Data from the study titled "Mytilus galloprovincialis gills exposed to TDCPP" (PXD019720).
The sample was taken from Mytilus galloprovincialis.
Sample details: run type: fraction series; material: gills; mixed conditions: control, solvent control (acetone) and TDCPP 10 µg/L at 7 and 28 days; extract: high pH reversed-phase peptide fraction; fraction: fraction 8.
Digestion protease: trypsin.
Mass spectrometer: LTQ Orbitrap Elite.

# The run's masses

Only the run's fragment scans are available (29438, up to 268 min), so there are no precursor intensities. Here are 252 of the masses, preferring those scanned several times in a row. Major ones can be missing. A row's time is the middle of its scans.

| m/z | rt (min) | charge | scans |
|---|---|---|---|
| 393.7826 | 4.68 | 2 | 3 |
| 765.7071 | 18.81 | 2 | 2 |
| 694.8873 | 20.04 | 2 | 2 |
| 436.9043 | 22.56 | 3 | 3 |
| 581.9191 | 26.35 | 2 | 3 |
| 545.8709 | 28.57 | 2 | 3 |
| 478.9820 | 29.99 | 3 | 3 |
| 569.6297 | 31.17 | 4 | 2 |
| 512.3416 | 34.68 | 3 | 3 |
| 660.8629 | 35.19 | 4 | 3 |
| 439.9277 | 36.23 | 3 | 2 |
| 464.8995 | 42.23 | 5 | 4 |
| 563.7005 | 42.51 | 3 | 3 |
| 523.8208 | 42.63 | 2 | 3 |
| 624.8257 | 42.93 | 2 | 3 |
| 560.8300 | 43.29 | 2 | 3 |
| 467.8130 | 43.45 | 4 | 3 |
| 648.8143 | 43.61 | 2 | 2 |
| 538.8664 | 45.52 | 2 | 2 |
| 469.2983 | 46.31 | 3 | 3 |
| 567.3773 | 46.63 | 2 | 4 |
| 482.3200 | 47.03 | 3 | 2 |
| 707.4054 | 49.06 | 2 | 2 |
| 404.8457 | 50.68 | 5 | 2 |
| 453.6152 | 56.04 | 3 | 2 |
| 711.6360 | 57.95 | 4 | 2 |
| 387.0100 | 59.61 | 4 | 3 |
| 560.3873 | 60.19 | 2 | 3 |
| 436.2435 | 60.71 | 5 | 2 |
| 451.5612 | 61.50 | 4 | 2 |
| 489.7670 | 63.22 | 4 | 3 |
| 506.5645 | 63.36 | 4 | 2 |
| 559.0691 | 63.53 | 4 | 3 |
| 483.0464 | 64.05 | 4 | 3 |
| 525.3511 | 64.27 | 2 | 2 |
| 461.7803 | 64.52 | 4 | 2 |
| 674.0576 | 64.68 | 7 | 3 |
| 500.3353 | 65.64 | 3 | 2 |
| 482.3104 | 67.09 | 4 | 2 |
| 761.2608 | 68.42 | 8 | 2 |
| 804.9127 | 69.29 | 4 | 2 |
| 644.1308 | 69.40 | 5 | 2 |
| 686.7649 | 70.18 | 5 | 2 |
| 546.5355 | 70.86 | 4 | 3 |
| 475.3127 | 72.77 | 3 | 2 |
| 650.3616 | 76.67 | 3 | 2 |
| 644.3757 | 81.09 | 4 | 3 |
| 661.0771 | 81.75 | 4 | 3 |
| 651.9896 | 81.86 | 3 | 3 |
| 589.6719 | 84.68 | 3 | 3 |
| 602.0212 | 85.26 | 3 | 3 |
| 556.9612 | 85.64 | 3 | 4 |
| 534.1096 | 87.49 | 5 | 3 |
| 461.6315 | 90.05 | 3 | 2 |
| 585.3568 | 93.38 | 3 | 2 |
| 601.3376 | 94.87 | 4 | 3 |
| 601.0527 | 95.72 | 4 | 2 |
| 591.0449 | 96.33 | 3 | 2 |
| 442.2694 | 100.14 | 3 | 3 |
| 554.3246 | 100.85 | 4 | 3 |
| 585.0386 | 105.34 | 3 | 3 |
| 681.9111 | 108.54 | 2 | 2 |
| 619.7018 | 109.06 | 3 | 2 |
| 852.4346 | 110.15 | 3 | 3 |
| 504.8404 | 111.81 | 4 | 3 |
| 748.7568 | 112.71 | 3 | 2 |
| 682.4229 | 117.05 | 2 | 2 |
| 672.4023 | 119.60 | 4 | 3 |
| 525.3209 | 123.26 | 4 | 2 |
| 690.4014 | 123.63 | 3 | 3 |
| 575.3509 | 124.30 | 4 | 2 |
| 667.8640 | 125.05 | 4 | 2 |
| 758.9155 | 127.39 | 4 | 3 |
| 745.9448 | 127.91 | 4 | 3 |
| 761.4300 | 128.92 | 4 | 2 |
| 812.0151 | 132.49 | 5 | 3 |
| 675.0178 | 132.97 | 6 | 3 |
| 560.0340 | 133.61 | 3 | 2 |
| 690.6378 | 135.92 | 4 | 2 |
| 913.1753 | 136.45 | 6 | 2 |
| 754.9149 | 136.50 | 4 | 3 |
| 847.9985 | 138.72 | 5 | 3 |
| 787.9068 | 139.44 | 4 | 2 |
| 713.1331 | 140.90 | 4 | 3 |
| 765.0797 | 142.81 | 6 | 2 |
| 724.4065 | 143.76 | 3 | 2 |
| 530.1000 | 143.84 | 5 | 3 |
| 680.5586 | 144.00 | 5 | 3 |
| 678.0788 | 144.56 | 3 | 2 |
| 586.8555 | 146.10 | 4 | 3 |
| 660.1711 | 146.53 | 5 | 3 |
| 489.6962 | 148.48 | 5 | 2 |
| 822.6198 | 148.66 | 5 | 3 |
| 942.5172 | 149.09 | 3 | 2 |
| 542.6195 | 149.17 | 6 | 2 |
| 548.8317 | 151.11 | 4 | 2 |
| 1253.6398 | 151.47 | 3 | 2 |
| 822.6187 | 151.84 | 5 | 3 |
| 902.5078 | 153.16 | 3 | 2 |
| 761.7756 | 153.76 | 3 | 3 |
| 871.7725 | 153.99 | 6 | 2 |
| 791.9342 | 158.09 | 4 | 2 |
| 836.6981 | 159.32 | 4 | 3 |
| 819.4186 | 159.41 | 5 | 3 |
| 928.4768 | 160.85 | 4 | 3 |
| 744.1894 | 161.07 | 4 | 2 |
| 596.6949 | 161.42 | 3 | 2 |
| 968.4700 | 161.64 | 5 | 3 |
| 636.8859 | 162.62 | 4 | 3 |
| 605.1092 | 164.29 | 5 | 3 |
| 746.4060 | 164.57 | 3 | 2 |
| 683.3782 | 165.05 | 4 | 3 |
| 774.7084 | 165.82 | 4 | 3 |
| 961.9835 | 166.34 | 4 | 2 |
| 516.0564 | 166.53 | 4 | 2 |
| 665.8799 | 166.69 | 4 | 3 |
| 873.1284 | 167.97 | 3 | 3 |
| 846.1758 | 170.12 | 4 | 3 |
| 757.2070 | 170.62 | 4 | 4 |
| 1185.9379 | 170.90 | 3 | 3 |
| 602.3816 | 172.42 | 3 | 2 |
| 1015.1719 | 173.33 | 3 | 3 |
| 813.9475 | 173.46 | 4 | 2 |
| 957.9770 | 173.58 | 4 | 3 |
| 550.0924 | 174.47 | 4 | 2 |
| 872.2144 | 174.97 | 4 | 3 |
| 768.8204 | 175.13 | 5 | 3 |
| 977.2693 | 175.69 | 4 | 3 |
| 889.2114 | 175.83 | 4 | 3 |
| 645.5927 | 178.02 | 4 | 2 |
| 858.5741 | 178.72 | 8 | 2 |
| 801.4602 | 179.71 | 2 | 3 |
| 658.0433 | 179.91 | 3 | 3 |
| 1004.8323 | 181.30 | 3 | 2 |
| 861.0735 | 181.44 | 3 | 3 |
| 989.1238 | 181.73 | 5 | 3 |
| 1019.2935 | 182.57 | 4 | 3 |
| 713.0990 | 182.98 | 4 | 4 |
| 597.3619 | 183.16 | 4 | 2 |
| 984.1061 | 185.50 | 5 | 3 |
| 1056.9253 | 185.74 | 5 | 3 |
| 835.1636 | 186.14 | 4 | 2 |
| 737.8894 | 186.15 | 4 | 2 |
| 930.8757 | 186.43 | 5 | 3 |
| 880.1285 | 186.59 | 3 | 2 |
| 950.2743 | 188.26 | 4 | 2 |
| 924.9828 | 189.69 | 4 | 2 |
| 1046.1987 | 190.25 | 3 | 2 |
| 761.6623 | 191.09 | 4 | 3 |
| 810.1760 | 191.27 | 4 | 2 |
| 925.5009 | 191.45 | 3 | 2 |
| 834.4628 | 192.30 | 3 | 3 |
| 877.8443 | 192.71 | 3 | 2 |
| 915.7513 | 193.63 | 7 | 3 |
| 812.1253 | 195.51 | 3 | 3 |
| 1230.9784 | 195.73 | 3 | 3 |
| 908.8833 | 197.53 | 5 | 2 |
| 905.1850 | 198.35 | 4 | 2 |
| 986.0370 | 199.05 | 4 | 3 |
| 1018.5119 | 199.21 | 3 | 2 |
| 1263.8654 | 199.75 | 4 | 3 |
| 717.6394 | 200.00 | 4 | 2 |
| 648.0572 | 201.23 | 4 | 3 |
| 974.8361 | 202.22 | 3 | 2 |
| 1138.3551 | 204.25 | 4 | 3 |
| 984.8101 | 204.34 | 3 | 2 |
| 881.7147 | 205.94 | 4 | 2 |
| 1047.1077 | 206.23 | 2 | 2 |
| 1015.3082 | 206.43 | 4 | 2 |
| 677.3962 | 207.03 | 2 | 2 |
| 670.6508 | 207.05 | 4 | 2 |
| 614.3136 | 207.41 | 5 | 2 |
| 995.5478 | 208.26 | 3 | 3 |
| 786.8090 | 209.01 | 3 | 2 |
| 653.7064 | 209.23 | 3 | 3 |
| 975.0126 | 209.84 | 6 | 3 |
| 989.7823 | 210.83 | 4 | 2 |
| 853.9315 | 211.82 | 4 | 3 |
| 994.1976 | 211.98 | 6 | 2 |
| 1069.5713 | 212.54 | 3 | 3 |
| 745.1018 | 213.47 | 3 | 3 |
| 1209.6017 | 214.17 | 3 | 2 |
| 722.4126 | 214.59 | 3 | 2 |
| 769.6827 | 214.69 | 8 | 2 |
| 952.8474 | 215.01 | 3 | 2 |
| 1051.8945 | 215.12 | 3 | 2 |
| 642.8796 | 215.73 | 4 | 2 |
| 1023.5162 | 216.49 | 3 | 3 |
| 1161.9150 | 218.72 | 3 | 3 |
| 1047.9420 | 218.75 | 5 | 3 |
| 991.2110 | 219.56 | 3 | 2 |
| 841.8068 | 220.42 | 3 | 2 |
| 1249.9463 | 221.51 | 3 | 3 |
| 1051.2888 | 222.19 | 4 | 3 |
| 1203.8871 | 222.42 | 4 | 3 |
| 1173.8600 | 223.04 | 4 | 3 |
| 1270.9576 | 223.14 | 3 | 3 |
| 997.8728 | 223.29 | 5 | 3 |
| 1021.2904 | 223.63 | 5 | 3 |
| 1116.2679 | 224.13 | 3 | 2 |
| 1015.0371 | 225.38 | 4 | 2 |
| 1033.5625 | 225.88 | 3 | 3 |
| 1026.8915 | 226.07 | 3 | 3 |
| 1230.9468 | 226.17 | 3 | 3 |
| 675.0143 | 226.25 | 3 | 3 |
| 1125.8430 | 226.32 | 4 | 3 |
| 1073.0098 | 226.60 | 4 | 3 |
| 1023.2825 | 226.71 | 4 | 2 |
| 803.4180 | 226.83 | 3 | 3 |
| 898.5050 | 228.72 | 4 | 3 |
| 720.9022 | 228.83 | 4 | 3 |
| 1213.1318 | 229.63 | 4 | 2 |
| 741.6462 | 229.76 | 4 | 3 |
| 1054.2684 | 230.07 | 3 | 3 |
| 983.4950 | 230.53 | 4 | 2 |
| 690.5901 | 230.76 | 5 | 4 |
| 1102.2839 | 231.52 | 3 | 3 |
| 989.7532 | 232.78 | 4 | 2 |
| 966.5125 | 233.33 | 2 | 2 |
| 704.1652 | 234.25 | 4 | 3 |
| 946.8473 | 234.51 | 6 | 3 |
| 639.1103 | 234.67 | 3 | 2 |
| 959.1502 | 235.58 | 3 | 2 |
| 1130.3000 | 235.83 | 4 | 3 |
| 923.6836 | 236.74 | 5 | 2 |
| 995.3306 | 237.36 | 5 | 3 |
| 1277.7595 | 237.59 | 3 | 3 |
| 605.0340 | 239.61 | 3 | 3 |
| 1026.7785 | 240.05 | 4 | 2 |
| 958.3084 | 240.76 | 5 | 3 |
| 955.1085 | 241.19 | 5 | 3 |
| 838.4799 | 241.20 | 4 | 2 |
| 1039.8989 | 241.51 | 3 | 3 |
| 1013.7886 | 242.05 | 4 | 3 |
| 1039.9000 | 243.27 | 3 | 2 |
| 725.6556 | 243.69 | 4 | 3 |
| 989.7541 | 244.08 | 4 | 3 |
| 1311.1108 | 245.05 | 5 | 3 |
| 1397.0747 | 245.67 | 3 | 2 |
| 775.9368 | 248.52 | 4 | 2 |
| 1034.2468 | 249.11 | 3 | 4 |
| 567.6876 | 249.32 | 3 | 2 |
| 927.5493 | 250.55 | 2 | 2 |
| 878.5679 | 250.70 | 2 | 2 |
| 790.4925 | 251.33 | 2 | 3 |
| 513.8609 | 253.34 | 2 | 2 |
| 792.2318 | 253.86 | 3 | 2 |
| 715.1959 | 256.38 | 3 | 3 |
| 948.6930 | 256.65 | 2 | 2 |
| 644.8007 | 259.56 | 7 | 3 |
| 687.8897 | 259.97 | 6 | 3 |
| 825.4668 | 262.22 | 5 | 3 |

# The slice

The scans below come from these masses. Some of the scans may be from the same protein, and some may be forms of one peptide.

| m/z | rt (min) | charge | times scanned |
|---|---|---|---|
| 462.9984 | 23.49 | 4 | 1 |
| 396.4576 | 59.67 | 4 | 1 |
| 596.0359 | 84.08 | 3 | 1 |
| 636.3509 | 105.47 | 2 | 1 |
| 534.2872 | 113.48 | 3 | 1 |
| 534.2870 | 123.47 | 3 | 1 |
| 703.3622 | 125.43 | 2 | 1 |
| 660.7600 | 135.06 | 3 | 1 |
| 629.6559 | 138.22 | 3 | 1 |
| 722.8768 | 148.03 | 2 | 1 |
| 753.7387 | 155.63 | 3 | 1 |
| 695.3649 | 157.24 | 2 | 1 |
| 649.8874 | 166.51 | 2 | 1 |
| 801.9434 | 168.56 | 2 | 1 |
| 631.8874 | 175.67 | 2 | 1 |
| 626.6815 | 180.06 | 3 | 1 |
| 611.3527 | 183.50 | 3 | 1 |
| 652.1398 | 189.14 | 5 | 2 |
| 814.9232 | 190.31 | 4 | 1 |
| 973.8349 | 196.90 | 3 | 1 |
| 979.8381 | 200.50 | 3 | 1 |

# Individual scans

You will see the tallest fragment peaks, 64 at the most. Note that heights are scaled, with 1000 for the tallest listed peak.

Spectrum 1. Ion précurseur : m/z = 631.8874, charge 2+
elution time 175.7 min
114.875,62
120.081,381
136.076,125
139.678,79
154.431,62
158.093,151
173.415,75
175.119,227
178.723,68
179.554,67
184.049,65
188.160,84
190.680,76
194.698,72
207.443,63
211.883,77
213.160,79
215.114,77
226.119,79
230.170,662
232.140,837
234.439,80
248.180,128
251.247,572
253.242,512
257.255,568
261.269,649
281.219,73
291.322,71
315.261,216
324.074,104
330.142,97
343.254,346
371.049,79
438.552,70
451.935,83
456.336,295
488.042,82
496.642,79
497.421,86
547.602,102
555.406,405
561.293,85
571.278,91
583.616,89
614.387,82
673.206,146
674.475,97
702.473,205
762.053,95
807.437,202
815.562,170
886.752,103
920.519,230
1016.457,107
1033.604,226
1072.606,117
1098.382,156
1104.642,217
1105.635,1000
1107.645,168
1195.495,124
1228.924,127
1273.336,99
Best hit: [+229.1629]-LIVFLTDGR - moderate; alternatively [+229.1629]-IIVFLTDGR - very weak
The sequence fits with Ile and with Leu.
Protein: Uncharacterized protein (MGAL_10B088817, A0A8B6HEA1)
Explained peaks under the best match:
120.081  imm. F
158.093  y1-NH3
175.119  y1
215.114  y2-NH3
230.170  tag ion
232.140  y2
315.261  a1
330.142  y3-NH3
343.254  b1
456.336  b2
555.406  b3
561.293  y5
674.475  a4
702.473  b4
807.437  y7
815.562  b5
920.519  y8

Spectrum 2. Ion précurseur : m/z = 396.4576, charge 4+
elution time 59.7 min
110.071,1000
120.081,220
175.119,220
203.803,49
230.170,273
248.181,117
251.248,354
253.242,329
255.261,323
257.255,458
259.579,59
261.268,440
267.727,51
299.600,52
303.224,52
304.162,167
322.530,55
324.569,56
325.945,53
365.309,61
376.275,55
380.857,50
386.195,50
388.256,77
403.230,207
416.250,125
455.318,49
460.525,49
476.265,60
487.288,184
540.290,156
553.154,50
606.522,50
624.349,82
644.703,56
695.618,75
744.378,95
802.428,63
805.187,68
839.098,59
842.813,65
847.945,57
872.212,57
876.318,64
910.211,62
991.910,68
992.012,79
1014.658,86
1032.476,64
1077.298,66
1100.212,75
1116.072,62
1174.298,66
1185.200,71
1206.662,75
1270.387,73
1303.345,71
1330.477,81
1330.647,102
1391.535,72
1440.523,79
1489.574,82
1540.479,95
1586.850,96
Best hit: [+229.1629]-WAHQSGFHVER - very strong
Protein: Isoleucine--tRNA ligase, cytoplasmic (MGAL_10B019699, A0A8B6DZ60)
Explained peaks:
110.071  imm. H
120.081  imm. F
175.119  y1
230.170  tag ion
304.162  y2
388.256  a1
403.230  y3
416.250  b1
487.288  b2
540.290  y4
624.349  b3
744.378  y6

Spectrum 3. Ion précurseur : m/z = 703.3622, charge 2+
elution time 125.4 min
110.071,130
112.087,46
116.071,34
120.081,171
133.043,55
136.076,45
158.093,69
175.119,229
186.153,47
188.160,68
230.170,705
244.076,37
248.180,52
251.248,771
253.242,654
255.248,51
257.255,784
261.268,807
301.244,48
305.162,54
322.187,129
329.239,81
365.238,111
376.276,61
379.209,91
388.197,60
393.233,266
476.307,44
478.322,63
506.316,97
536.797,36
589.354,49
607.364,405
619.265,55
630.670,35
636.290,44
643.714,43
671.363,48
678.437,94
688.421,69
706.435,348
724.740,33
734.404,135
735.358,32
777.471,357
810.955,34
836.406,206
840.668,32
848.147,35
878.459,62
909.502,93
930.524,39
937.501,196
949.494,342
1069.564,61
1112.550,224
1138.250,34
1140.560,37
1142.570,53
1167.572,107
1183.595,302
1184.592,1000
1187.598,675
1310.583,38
Best hit: [+229.1629]-YLTVAC[+57.0215]M[+15.9949]FR - very strong
Protein: a variant or close relative of Tubulin beta chain (MGAL_10B065237, A0A8B6EYF6)
Explained peaks:
112.087  imm. R-NH3
120.081  imm. F
133.043  imm. C(cam)
136.076  imm. Y
158.093  y1-NH3
175.119  y1
230.170  tag ion
305.162  y2-NH3
322.187  y2
365.238  a1
393.233  b1
478.322  a2
506.316  b2
589.354  b3-H2O
607.364  b3
636.290  y5-CH4SO
671.363  p-CH4SO++
678.437  a4
688.421  b4-H2O
706.435  b4
735.358  y6-CH4SO
777.471  b5
836.406  y7-CH4SO
909.502  a6
937.501  b6
949.494  y8-CH4SO

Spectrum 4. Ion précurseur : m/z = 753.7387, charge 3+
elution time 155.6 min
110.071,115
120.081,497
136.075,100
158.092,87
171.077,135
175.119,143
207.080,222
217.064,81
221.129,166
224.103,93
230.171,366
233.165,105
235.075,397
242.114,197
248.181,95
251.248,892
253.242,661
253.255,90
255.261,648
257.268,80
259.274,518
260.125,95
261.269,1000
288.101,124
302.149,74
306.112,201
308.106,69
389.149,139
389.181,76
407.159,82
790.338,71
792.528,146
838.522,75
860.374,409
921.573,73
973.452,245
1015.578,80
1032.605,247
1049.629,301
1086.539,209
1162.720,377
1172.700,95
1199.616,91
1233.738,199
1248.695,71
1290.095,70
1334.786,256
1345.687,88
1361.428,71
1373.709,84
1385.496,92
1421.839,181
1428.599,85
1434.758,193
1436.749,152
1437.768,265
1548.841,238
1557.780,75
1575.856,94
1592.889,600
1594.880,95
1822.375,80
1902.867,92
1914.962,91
Best hit: M[+15.9949]SATFIGNSTAIQELFK[+229.1629]R - weak; alternatively M[+15.9949]SATFIGNSTAIQEIFK[+229.1629]R - weak
The sequence fits with Ile and with Leu.
Protein: Tubulin beta chain (MGAL_10B065237, A0A8B6EYF6)
Explained peaks under the best match:
120.081  imm. F
158.092  y1-NH3
171.077  b2-CH4SO
175.119  y1
207.080  a2
217.064  b2-H2O
230.171  tag ion
235.075  b2
242.114  b3-CH4SO
260.125  int. SAT
288.101  b3-H2O
306.112  b3
389.149  b4-H2O
407.159  b4
792.528  y4
921.573  y5
1032.605  y6-NH3
1049.629  y6
1162.720  y7
1233.738  y8
1334.786  y9
1421.839  y10
1575.856  y12-NH3
1592.889  y12

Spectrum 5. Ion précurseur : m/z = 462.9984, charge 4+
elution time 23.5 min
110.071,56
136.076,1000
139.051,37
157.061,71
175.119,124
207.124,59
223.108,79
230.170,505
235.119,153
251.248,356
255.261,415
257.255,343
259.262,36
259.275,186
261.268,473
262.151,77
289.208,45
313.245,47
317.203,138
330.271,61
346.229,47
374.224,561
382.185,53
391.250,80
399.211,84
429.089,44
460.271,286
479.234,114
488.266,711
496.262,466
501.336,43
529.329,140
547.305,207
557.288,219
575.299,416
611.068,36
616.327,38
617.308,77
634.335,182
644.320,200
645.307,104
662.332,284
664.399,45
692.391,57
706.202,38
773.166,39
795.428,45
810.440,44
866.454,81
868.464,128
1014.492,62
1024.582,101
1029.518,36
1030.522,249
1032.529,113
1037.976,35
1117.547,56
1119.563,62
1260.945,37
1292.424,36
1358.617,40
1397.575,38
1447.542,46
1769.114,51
Best hit: [+229.1629]-SGNSSYGNK[+229.1629]PHSR - very strong
Protein: IF rod domain-containing protein (MGAL_10B045472, A0A8B6FYZ0)
Explained peaks:
110.071  imm. H
136.076  imm. Y
175.119  y1
207.124  int. PH-CO
230.170  tag ion
235.119  int. PH
262.151  y2
289.208  a1
317.203  b1
346.229  a2
374.224  b2
382.185  y3-NH3
399.211  y3
460.271  a3
479.234  y4-NH3
488.266  b3
496.262  y4
529.329  int. GNK[+229.1629]
547.305  a4
557.288  b4-H2O
575.299  b4
634.335  a5
644.320  b5-H2O
645.307  b5-NH3
662.332  b5
692.391  int. YGNK[+229.1629]
1024.582  y7

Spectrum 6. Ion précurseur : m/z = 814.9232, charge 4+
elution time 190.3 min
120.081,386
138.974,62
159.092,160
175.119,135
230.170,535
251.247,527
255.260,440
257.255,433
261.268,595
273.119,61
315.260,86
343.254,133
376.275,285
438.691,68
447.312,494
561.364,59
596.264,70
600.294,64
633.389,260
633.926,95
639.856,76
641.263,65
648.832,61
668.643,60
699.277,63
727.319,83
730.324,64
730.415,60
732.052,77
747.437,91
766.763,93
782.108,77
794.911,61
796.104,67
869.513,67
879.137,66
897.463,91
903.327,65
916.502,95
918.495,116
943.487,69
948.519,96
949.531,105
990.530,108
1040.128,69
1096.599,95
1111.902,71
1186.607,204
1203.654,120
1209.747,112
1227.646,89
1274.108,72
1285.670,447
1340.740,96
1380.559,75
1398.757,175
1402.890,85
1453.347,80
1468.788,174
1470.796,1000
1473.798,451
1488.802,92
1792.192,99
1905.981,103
Best hit: [+229.1629]-SGPFGQLFRPDNFVFGQSGAGNNWAK[+229.1629] - weak; alternatively [+229.1629]-SGPFGQIFRPDNFVFGQSGAGNNWAK[+229.1629] - weak
The sequence fits with Ile and with Leu.
Protein: Tubulin beta chain (MGAL_10B065237, A0A8B6EYF6)
Explained peaks under the best match:
120.081  imm. F
159.092  imm. W
230.170  tag ion
273.119  int. GQS
376.275  y1
447.312  y2
633.389  y3
730.415  y4-NH3
732.052  y18+++
747.437  y4
916.502  b7
918.495  y6
1227.646  y20++

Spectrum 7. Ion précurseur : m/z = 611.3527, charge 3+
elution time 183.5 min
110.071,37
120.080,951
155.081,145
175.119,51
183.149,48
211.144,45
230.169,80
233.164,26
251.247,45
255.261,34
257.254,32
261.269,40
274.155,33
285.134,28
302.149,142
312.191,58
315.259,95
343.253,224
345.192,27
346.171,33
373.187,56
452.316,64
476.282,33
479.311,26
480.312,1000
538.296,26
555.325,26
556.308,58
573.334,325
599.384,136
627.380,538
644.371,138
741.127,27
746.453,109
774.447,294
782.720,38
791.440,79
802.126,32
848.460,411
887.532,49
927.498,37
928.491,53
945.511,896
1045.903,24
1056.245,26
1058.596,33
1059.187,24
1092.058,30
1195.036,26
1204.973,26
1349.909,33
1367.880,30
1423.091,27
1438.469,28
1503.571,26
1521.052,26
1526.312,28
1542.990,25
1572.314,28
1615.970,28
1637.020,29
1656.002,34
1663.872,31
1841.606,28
Best hit: [+229.1629]-LHFFIPGFAPLTSR - very strong
Protein: a variant or close relative of Tubulin beta chain (MGAL_10B065237, A0A8B6EYF6)
Explained peaks:
110.071  imm. H
120.080  imm. F
155.081  int. PG
175.119  y1
183.149  int. IP-CO
211.144  int. IP
230.169  tag ion
285.134  int. HF
302.149  int. PGF
312.191  int. PLT
315.259  a1
343.253  b1
346.171  y3-NH3
373.187  int. PGFA
452.316  a2
476.282  y4
480.312  b2
555.325  y5-H2O
556.308  y5-NH3
573.334  y5
599.384  a3
627.380  b3
644.371  y6
746.453  a4
774.447  b4
791.440  y7
848.460  y8
887.532  b5
927.498  y9-H2O
928.491  y9-NH3
945.511  y9
1058.596  y10

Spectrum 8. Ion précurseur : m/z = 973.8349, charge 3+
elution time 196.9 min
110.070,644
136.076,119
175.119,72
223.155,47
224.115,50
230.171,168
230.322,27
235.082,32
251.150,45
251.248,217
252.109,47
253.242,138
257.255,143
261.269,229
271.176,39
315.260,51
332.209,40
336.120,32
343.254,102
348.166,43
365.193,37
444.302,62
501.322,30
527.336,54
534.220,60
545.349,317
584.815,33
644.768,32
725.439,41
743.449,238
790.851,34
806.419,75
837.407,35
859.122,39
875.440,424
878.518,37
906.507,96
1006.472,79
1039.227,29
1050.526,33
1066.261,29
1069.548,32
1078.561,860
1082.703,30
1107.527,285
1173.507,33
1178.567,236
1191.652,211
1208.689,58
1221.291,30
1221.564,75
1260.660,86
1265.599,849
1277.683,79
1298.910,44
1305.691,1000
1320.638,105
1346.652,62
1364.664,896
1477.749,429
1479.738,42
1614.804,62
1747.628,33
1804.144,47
Best hit: [+229.1629]-LTTPTYGDLNHLVSATMS[-18.0106]GVTTC[+57.0215]LR - strong
Protein: Tubulin beta chain (MGAL_10B065237, A0A8B6EYF6)
Explained peaks:
110.070  imm. H
136.076  imm. Y
175.119  y1
223.155  int. HL-CO
224.115  int. NH-CO
230.171  tag ion
251.150  int. HL
252.109  int. NH
271.176  y2-NH3
315.260  a1
336.120  int. YGD
343.254  b1
365.193  int. LNH
444.302  b2
527.336  b3-H2O
534.220  int. PTYGD
545.349  b3
725.439  b5-H2O
743.449  b5
806.419  y7
875.440  y8
878.518  a6
906.507  b6
1006.472  y9
1078.561  b8
1107.527  y10
1178.567  y11
1191.652  b9
1265.599  y12
1305.691  b10
1346.652  y13-H2O
1364.664  y13
1477.749  y14
1614.804  y15

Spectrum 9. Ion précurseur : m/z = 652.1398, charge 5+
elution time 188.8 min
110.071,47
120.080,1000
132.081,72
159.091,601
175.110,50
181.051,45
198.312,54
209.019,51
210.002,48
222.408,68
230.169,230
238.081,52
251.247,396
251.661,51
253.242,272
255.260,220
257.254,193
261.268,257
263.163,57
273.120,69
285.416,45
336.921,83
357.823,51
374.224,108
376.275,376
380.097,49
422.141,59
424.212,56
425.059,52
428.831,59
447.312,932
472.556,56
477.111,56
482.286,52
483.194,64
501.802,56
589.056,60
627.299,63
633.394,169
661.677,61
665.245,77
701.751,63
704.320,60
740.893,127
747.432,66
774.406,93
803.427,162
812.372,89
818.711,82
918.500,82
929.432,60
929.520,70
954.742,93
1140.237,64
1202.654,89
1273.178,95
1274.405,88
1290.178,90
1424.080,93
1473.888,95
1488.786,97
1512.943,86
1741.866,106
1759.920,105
Best hit: [+229.1629]-SGPFGQLFRPDNFVFGQSGAGNNWAK[+229.1629] - weak; alternatively [+229.1629]-SGPFGQIFRPDNFVFGQSGAGNNWAK[+229.1629] - weak
The sequence fits with Ile and with Leu.
Protein: Tubulin beta chain (MGAL_10B065237, A0A8B6EYF6)
Explained peaks under the best match:
120.080  imm. F
159.091  imm. W
230.169  tag ion
273.120  int. GQS
374.224  b2
376.275  y1
447.312  y2
633.394  y3
747.432  y4
803.427  b6
918.500  y6
1202.654  b9-NH3

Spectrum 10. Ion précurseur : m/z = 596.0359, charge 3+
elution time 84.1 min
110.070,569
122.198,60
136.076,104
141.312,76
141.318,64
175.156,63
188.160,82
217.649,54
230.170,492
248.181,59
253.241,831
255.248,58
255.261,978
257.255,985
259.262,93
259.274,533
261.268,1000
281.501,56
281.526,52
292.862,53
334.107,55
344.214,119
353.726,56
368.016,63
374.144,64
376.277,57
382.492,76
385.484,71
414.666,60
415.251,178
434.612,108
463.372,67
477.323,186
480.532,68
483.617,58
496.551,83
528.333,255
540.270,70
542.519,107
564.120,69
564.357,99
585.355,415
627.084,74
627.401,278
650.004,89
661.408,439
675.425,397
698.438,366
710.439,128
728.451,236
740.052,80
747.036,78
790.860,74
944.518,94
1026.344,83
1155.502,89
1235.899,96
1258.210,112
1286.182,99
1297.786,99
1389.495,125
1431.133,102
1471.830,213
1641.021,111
Best hit: [+229.1629]-NALVTINRPTTK[+229.1629] - very strong
Protein: Uncharacterized protein (MGAL_10B088817, A0A8B6HEA1)
Explained peaks:
230.170  tag ion
344.214  b1
376.277  y1
415.251  b2
477.323  y2
528.333  b3
627.401  b4
675.425  y4
710.439  b5-H2O
728.451  b5
Probably mixed in: [+229.1629]-AIGNIHYQPSTK[+229.1629] (3+), giving y3 564.357, b4 585.355, y4 661.408, b5 698.438

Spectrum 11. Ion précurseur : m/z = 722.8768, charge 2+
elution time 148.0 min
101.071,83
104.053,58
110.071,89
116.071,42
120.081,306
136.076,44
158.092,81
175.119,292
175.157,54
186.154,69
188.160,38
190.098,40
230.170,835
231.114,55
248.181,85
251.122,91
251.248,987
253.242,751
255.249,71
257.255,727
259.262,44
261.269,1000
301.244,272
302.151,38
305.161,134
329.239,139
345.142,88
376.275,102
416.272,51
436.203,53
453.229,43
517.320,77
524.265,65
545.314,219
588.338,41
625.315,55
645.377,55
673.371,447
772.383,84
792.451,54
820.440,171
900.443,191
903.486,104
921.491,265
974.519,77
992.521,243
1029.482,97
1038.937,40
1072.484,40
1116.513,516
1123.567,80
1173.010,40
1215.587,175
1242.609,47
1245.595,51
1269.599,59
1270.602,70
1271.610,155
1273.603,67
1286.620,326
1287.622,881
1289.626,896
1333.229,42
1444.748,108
Best hit: [+229.1629]-VSEQFTAMFR - very strong
Protein: Tubulin beta chain (MGAL_10B065237, A0A8B6EYF6)
Explained peaks:
101.071  imm. Q
104.053  imm. M
120.081  imm. F
158.092  y1-NH3
175.119  y1
230.170  tag ion
301.244  a1
305.161  y2-NH3
329.239  b1
345.142  int. SEQ
416.272  b2
436.203  y3-NH3
453.229  y3
517.320  a3
524.265  y4
545.314  b3
625.315  y5
645.377  a4
673.371  b4
772.383  y6
792.451  a5
820.440  b5
900.443  y7
903.486  b6-H2O
921.491  b6
974.519  b7-H2O
992.521  b7
1029.482  y8
1116.513  y9
1123.567  b8
1444.748  p

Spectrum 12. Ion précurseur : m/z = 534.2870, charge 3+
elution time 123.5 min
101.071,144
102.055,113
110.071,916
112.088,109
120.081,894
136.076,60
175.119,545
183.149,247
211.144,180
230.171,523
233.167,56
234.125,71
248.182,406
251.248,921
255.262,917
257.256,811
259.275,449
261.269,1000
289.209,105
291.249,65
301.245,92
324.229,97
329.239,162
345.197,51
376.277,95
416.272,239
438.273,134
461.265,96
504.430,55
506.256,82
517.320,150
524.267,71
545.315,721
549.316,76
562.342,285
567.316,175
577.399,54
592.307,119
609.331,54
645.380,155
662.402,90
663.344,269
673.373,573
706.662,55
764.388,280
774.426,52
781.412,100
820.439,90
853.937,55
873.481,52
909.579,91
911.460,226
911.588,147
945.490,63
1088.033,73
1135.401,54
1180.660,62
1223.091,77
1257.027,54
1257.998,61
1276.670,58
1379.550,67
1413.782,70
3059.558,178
Compared with scan 11, this peptide measures about 156.10 Da heavier. The peaks in common include scan 11's b1, b2, b3, b4, b5 and y1. Shifted by that mass: that scan's y3 to 609.331 (y4 here), y5 to 781.412 (y6 here).
Best hit: [+229.1629]-VSEQFTAMFRR - very strong
Protein: Tubulin beta chain (MGAL_10B065237, A0A8B6EYF6)
Explained peaks:
101.071  imm. Q
102.055  imm. E
112.088  imm. R-NH3
120.081  imm. F
175.119  y1
230.171  tag ion
301.245  a1
329.239  b1
416.272  b2
461.265  y3-NH3
506.256  int. AMFR
517.320  a3
545.315  b3
592.307  y4-NH3
609.331  y4
645.380  a4
663.344  y5-NH3
673.373  b4
764.388  y6-NH3
781.412  y6
820.439  b5
911.460  y7-NH3

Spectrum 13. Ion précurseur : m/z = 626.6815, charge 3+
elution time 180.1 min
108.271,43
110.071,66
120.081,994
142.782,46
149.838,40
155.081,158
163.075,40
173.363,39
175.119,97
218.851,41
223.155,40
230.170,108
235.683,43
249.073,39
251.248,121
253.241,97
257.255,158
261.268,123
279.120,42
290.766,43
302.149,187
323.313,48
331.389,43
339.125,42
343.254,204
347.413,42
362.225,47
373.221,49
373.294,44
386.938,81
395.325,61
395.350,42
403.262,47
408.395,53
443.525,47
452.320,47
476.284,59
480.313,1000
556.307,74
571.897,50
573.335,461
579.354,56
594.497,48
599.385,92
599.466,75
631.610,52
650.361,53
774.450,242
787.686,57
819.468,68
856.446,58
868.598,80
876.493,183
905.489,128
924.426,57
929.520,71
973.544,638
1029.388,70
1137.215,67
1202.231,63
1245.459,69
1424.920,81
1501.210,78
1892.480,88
Best hit: [+229.1629]-LHFFMPGFVPLTSR - very strong
Protein: a variant or close relative of Tubulin beta chain (MGAL_10B065237, A0A8B6EYF6)
Explained peaks:
110.071  imm. H
120.081  imm. F
155.081  int. PG
175.119  y1
230.170  tag ion
302.149  int. PGF
343.254  b1
452.320  a2
476.284  y4
480.313  b2
556.307  y5-NH3
573.335  y5
599.385  a3
774.450  b4
819.468  y7
876.493  y8
905.489  b5
973.544  y9

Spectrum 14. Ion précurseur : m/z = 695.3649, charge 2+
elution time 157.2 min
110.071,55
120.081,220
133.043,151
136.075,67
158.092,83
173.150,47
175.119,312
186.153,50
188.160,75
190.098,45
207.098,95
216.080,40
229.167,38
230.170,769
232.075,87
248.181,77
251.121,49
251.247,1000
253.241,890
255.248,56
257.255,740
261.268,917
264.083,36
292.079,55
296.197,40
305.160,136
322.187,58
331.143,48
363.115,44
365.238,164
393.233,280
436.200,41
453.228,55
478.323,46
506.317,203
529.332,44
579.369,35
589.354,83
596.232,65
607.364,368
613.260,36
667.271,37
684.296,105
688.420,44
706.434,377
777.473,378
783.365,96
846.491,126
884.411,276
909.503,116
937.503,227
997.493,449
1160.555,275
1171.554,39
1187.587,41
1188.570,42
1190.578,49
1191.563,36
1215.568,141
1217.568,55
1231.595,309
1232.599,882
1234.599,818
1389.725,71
Relative to scan 3, this peptide measures about 15.99 Da lighter. Recurring here: that scan's b1, b2, b3, b4, b5, b6, y1 and y2.
Best hit: [+229.1629]-YLTVAC[+57.0215]MFR - very strong
Protein: a variant or close relative of Tubulin beta chain (MGAL_10B065237, A0A8B6EYF6)
Explained peaks:
120.081  imm. F
133.043  imm. C(cam)
136.075  imm. Y
158.092  y1-NH3
175.119  y1
230.170  tag ion
305.160  y2-NH3
322.187  y2
331.143  int. VAC[+57.0215]
363.115  int. AC[+57.0215]M
365.238  a1
393.233  b1
436.200  y3-NH3
453.228  y3
478.323  a2
506.317  b2
579.369  a3
589.354  b3-H2O
596.232  y4-NH3
607.364  b3
613.260  y4
667.271  y5-NH3
684.296  y5
688.420  b4-H2O
706.434  b4
777.473  b5
783.365  y6
884.411  y7
909.503  a6
937.503  b6
997.493  y8
1389.725  p

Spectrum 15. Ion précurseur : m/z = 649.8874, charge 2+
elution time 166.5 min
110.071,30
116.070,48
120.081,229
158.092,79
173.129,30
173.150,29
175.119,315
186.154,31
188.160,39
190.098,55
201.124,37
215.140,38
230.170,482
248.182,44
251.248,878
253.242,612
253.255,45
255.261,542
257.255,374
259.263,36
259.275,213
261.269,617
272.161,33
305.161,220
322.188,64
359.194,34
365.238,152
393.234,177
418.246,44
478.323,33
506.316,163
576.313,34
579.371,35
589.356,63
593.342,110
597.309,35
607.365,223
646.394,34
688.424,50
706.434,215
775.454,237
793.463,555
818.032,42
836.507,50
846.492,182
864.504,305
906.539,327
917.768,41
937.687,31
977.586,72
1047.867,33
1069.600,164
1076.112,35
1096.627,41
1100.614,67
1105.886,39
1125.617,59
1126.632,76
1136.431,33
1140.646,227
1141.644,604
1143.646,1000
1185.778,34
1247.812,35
Best hit: [+229.1629]-YLTVSALFR - very strong
Protein: a variant or close relative of Tubulin beta chain (MGAL_10B065237, A0A8B6EYF6)
Explained peaks:
120.081  imm. F
158.092  y1-NH3
175.119  y1
230.170  tag ion
272.161  int. SAL
305.161  y2-NH3
322.188  y2
359.194  int. TVSA
365.238  a1
393.234  b1
418.246  y3-NH3
478.323  a2
506.316  b2
576.313  y5-NH3
579.371  a3
589.356  b3-H2O
593.342  y5
607.365  b3
688.424  b4-H2O
706.434  b4
775.454  b5-H2O
793.463  b5
836.507  a6
846.492  b6-H2O
864.504  b6
906.539  y8
977.586  b7

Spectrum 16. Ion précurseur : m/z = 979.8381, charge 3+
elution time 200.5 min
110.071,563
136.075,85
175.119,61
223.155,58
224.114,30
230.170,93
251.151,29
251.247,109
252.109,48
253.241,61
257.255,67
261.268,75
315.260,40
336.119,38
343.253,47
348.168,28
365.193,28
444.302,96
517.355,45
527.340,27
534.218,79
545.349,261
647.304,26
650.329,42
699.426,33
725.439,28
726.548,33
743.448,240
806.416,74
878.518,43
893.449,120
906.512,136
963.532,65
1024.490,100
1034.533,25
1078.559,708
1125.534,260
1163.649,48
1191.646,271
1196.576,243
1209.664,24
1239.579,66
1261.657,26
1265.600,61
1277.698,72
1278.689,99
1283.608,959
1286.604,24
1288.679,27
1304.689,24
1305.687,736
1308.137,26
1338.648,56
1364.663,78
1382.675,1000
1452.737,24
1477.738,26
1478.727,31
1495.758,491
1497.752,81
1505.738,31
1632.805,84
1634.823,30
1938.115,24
Relative to scan 8, the neutral mass is about 18.01 Da heavier. Shared peaks include that scan's b3, b5, b6, b8, b9, b10, y1 and y7. Moved by the same mass: scan 8's y8 to 893.449, y9 to 1024.490, y10 to 1125.534, y11 to 1196.576, y12 to 1283.608.
Best hit: [+229.1629]-LTTPTYGDLNHLVSATMSGVTTC[+57.0215]LR - very strong
Protein: Tubulin beta chain (MGAL_10B065237, A0A8B6EYF6)
Explained peaks:
110.071  imm. H
136.075  imm. Y
175.119  y1
223.155  int. HL-CO
224.114  int. NH-CO
230.170  tag ion
251.151  int. HL
252.109  int. NH
315.260  a1
336.119  int. YGD
343.253  b1
365.193  int. LNH
444.302  b2
517.355  a3
527.340  b3-H2O
534.218  int. PTYGD
545.349  b3
647.304  int. PTYGDL
650.329  y5
725.439  b5-H2O
743.448  b5
806.416  y7
878.518  a6
893.449  y8
906.512  b6
963.532  b7
1024.490  y9
1078.559  b8
1125.534  y10
1163.649  a9
1191.646  b9
1196.576  y11
1265.600  y12-H2O
1277.698  a10
1283.608  y12
1305.687  b10
1364.663  y13-H2O
1382.675  y13
1477.738  y14-H2O
1478.727  y14-NH3
1495.758  y14
1632.805  y15

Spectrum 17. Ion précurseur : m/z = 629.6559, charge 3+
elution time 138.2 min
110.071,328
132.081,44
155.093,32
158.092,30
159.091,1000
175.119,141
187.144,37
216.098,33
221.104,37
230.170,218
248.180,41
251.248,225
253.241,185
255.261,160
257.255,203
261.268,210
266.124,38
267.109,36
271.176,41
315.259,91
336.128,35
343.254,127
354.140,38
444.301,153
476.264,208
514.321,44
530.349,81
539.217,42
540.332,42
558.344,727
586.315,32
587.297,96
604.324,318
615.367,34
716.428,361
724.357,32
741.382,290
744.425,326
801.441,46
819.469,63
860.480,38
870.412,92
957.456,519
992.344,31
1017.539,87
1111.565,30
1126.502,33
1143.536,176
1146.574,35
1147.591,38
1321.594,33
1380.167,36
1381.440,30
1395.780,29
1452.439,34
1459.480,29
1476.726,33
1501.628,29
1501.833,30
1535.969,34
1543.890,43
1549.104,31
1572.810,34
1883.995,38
Best hit: [+229.1629]-ITNWWSEHQGMLR - very strong
Protein: Radixin (MGAL_10B004859, A0A8B6D723)
Explained peaks:
110.071  imm. H
158.092  y1-NH3
159.091  imm. W
175.119  y1
216.098  int. TN
230.170  tag ion
266.124  int. HQ
267.109  int. EH
271.176  y2-NH3
315.259  a1
336.128  int. SEH-H2O
343.254  b1
354.140  int. SEH
444.301  b2
476.264  y4
530.349  a3
540.332  b3-H2O
558.344  b3
587.297  y5-NH3
604.324  y5
716.428  a4
724.357  y6-NH3
741.382  y6
744.425  b4
957.456  y8
1017.539  b6
1126.502  y9-NH3
1143.536  y9
1146.574  b7

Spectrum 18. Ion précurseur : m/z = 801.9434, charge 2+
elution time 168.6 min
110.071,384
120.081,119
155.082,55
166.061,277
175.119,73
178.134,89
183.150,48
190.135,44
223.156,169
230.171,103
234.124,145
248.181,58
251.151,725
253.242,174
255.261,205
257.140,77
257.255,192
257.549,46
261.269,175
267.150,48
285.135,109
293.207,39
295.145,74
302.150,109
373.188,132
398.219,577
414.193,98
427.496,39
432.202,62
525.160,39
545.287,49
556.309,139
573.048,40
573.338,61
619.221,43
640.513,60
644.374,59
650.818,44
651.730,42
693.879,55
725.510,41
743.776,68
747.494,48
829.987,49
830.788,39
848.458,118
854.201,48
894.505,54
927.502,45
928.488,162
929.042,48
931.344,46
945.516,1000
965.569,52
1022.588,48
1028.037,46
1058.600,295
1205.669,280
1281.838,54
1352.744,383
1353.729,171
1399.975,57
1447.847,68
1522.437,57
Compared with scan 7, the neutral mass is about 229.16 Da lighter. Recurring here: scan 7's y1, y5, y6, y8, y9 and y10. Moved by the same mass: that scan's b2 to 251.151, b3 to 398.219, b4 to 545.287.
Best hit: LHFFIPGFAPLTSR - very strong
Protein: a variant or close relative of Tubulin beta chain (MGAL_10B065237, A0A8B6EYF6)
Explained peaks:
110.071  imm. H
120.081  imm. F
155.082  int. PG
175.119  y1
223.156  a2
251.151  b2
257.140  int. HF-CO
267.150  int. FF-CO
285.135  int. HF
295.145  int. FF
302.150  int. PGF
373.188  int. PGFA
398.219  b3
432.202  int. HFF
545.287  b4
556.309  y5-NH3
573.338  y5
644.374  y6
848.458  y8
927.502  y9-H2O
928.488  y9-NH3
945.516  y9
1058.600  y10
1205.669  y11
1352.744  y12

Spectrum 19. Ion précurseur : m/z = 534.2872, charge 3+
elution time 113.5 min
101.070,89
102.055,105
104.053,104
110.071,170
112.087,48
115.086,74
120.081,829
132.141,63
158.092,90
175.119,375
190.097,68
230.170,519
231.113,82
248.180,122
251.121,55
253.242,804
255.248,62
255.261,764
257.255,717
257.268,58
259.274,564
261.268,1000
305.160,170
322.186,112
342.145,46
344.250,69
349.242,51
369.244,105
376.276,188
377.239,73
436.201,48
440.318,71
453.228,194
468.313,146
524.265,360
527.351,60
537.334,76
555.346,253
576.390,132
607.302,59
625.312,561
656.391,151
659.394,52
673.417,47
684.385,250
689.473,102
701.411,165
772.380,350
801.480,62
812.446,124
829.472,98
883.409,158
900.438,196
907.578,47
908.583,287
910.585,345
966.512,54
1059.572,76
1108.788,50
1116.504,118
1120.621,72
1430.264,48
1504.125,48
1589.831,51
Against scan 11, this peptide measures about 156.10 Da heavier. The peaks in common include scan 11's y1, y3, y4, y5, y6, y7 and y9. Moved by the same mass: scan 11's b3 to 701.411 (b4 here), b4 to 829.472 (b5 here).
Best hit: [+229.1629]-RVSEQFTAMFR - very strong
Protein: Tubulin beta chain (MGAL_10B065237, A0A8B6EYF6)
Explained peaks:
101.070  imm. Q
102.055  imm. E
104.053  imm. M
112.087  imm. R-NH3
120.081  imm. F
158.092  y1-NH3
175.119  y1
230.170  tag ion
305.160  y2-NH3
322.186  y2
436.201  y3-NH3
453.228  y3
468.313  b2-NH3
524.265  y4
555.346  b3-NH3
607.302  y5-H2O
625.312  y5
673.417  a4
684.385  b4-NH3
701.411  b4
772.380  y6
801.480  a5
812.446  b5-NH3
829.472  b5
883.409  y7-NH3
900.438  y7
1059.572  b7-H2O
1116.504  y9

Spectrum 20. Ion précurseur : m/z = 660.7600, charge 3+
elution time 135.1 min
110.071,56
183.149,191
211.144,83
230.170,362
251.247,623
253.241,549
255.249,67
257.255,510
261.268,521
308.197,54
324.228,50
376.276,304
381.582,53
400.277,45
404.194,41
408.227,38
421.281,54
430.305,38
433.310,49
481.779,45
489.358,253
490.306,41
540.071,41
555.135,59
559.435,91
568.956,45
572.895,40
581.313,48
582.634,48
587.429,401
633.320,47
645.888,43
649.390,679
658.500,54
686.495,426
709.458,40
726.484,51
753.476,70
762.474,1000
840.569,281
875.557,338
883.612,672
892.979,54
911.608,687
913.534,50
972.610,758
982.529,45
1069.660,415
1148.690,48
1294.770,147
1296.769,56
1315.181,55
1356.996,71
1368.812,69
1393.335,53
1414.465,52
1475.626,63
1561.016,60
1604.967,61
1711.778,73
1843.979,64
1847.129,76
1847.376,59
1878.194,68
Best hit: [+229.1629]-K[+229.1629]VPGAPPILC[+57.0215]LK[+229.1629] - very strong
Protein: Selenoprotein F/M domain-containing protein (MGAL_10B046878, A0A8B6G4G0)
Explained peaks:
183.149  int. PI-CO
211.144  int. PI
230.170  tag ion
308.197  int. PPI
324.228  int. PIL
376.276  y1
421.281  int. PPIL
489.358  y2
559.435  a1
581.313  int. PPILC[+57.0215]
587.429  b1
649.390  y3
658.500  a2
686.495  b2
762.474  y4
840.569  b4
875.557  y5
883.612  a5
911.608  b5
972.610  y6
1069.660  y7
1294.770  y10

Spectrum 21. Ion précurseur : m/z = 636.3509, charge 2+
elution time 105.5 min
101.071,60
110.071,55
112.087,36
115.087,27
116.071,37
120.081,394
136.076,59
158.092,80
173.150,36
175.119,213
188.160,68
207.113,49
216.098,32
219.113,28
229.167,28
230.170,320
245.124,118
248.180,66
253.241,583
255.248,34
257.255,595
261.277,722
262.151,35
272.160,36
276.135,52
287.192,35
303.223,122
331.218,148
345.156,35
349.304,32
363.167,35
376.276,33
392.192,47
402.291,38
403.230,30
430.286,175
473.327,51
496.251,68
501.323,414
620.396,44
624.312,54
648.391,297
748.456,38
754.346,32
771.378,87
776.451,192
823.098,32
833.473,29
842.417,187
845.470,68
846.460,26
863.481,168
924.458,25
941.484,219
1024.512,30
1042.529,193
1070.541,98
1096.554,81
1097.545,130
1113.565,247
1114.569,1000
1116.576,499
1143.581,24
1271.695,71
Best hit: [+229.1629]-TVAFQSFSR - very strong
Protein: IF rod domain-containing protein (MGAL_10B045472, A0A8B6FYZ0)
Explained peaks:
101.071  imm. Q
112.087  imm. R-NH3
120.081  imm. F
158.092  y1-NH3
175.119  y1
230.170  tag ion
245.124  y2-NH3
262.151  y2
303.223  a1
331.218  b1
345.156  int. FQS-H2O
363.167  int. FQS
392.192  y3-NH3
402.291  a2
430.286  b2
473.327  a3
496.251  y4
501.323  b3
620.396  a4
624.312  y5
648.391  b4
748.456  a5
754.346  y6-NH3
771.378  y6
776.451  b5
842.417  y7
845.470  b6-H2O
846.460  b6-NH3
863.481  b6
924.458  y8-NH3
941.484  y8
1271.695  p

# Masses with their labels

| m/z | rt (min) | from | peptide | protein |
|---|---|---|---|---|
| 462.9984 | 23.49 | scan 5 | [+229.1629]-SGNSSYGNK[+229.1629]PHSR | IF rod domain-containing protein (A0A8B6FYZ0) |
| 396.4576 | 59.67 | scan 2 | [+229.1629]-WAHQSGFHVER | Isoleucine--tRNA ligase, cytoplasmic (A0A8B6DZ60) |
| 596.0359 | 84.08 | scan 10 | [+229.1629]-NALVTINRPTTK[+229.1629] | Uncharacterized protein (A0A8B6HEA1) |
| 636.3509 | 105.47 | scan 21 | [+229.1629]-TVAFQSFSR | IF rod domain-containing protein (A0A8B6FYZ0) |
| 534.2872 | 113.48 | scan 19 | [+229.1629]-RVSEQFTAMFR | Tubulin beta chain (A0A8B6EYF6) |
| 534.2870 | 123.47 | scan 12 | [+229.1629]-VSEQFTAMFRR | Tubulin beta chain (A0A8B6EYF6) |
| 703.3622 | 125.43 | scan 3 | [+229.1629]-YLTVAC[+57.0215]M[+15.9949]FR | a variant or close relative of Tubulin beta chain (A0A8B6EYF6) |
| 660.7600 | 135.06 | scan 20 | [+229.1629]-K[+229.1629]VPGAPPILC[+57.0215]LK[+229.1629] | Selenoprotein F/M domain-containing protein (A0A8B6G4G0) |
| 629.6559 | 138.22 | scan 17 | [+229.1629]-ITNWWSEHQGMLR | Radixin (A0A8B6D723) |
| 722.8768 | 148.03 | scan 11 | [+229.1629]-VSEQFTAMFR | Tubulin beta chain (A0A8B6EYF6) |
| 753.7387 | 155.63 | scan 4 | M[+15.9949]SATFIGNSTAIQELFK[+229.1629]R (I or L uncertain) | Tubulin beta chain (A0A8B6EYF6) |
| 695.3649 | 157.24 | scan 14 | [+229.1629]-YLTVAC[+57.0215]MFR | a variant or close relative of Tubulin beta chain (A0A8B6EYF6) |
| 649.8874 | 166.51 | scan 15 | [+229.1629]-YLTVSALFR | a variant or close relative of Tubulin beta chain (A0A8B6EYF6) |
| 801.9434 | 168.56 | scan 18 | LHFFIPGFAPLTSR | a variant or close relative of Tubulin beta chain (A0A8B6EYF6) |
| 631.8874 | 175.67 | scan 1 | [+229.1629]-LIVFLTDGR (I or L uncertain) | Uncharacterized protein (A0A8B6HEA1) |
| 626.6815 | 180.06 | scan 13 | [+229.1629]-LHFFMPGFVPLTSR | a variant or close relative of Tubulin beta chain (A0A8B6EYF6) |
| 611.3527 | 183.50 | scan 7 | [+229.1629]-LHFFIPGFAPLTSR | a variant or close relative of Tubulin beta chain (A0A8B6EYF6) |
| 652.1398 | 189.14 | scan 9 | [+229.1629]-SGPFGQLFRPDNFVFGQSGAGNNWAK[+229.1629] (I or L uncertain) | Tubulin beta chain (A0A8B6EYF6) |
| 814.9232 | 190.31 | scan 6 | [+229.1629]-SGPFGQLFRPDNFVFGQSGAGNNWAK[+229.1629] (I or L uncertain) | Tubulin beta chain (A0A8B6EYF6) |
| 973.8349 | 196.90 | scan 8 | [+229.1629]-LTTPTYGDLNHLVSATMS[-18.0106]GVTTC[+57.0215]LR | Tubulin beta chain (A0A8B6EYF6) |
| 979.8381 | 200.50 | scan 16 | [+229.1629]-LTTPTYGDLNHLVSATMSGVTTC[+57.0215]LR | Tubulin beta chain (A0A8B6EYF6) |

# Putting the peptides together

- Scans 1 and 10: 2 peptides of Uncharacterized protein (MGAL_10B088817, A0A8B6HEA1). These scans cover residues 422-433 and 596-604 of its 1110 residues.
- Scans 3, 4, 6, 7, 8, 9, 11, 12, 13, 14, 15, 16, 18 and 19: 10 peptides of Tubulin beta chain (MGAL_10B065237, A0A8B6EYF6) or of its close relatives.
- Scans 5 and 21: 2 peptides of IF rod domain-containing protein (MGAL_10B045472, A0A8B6FYZ0). These scans cover residues 15-27 and 49-57 of its 519 residues.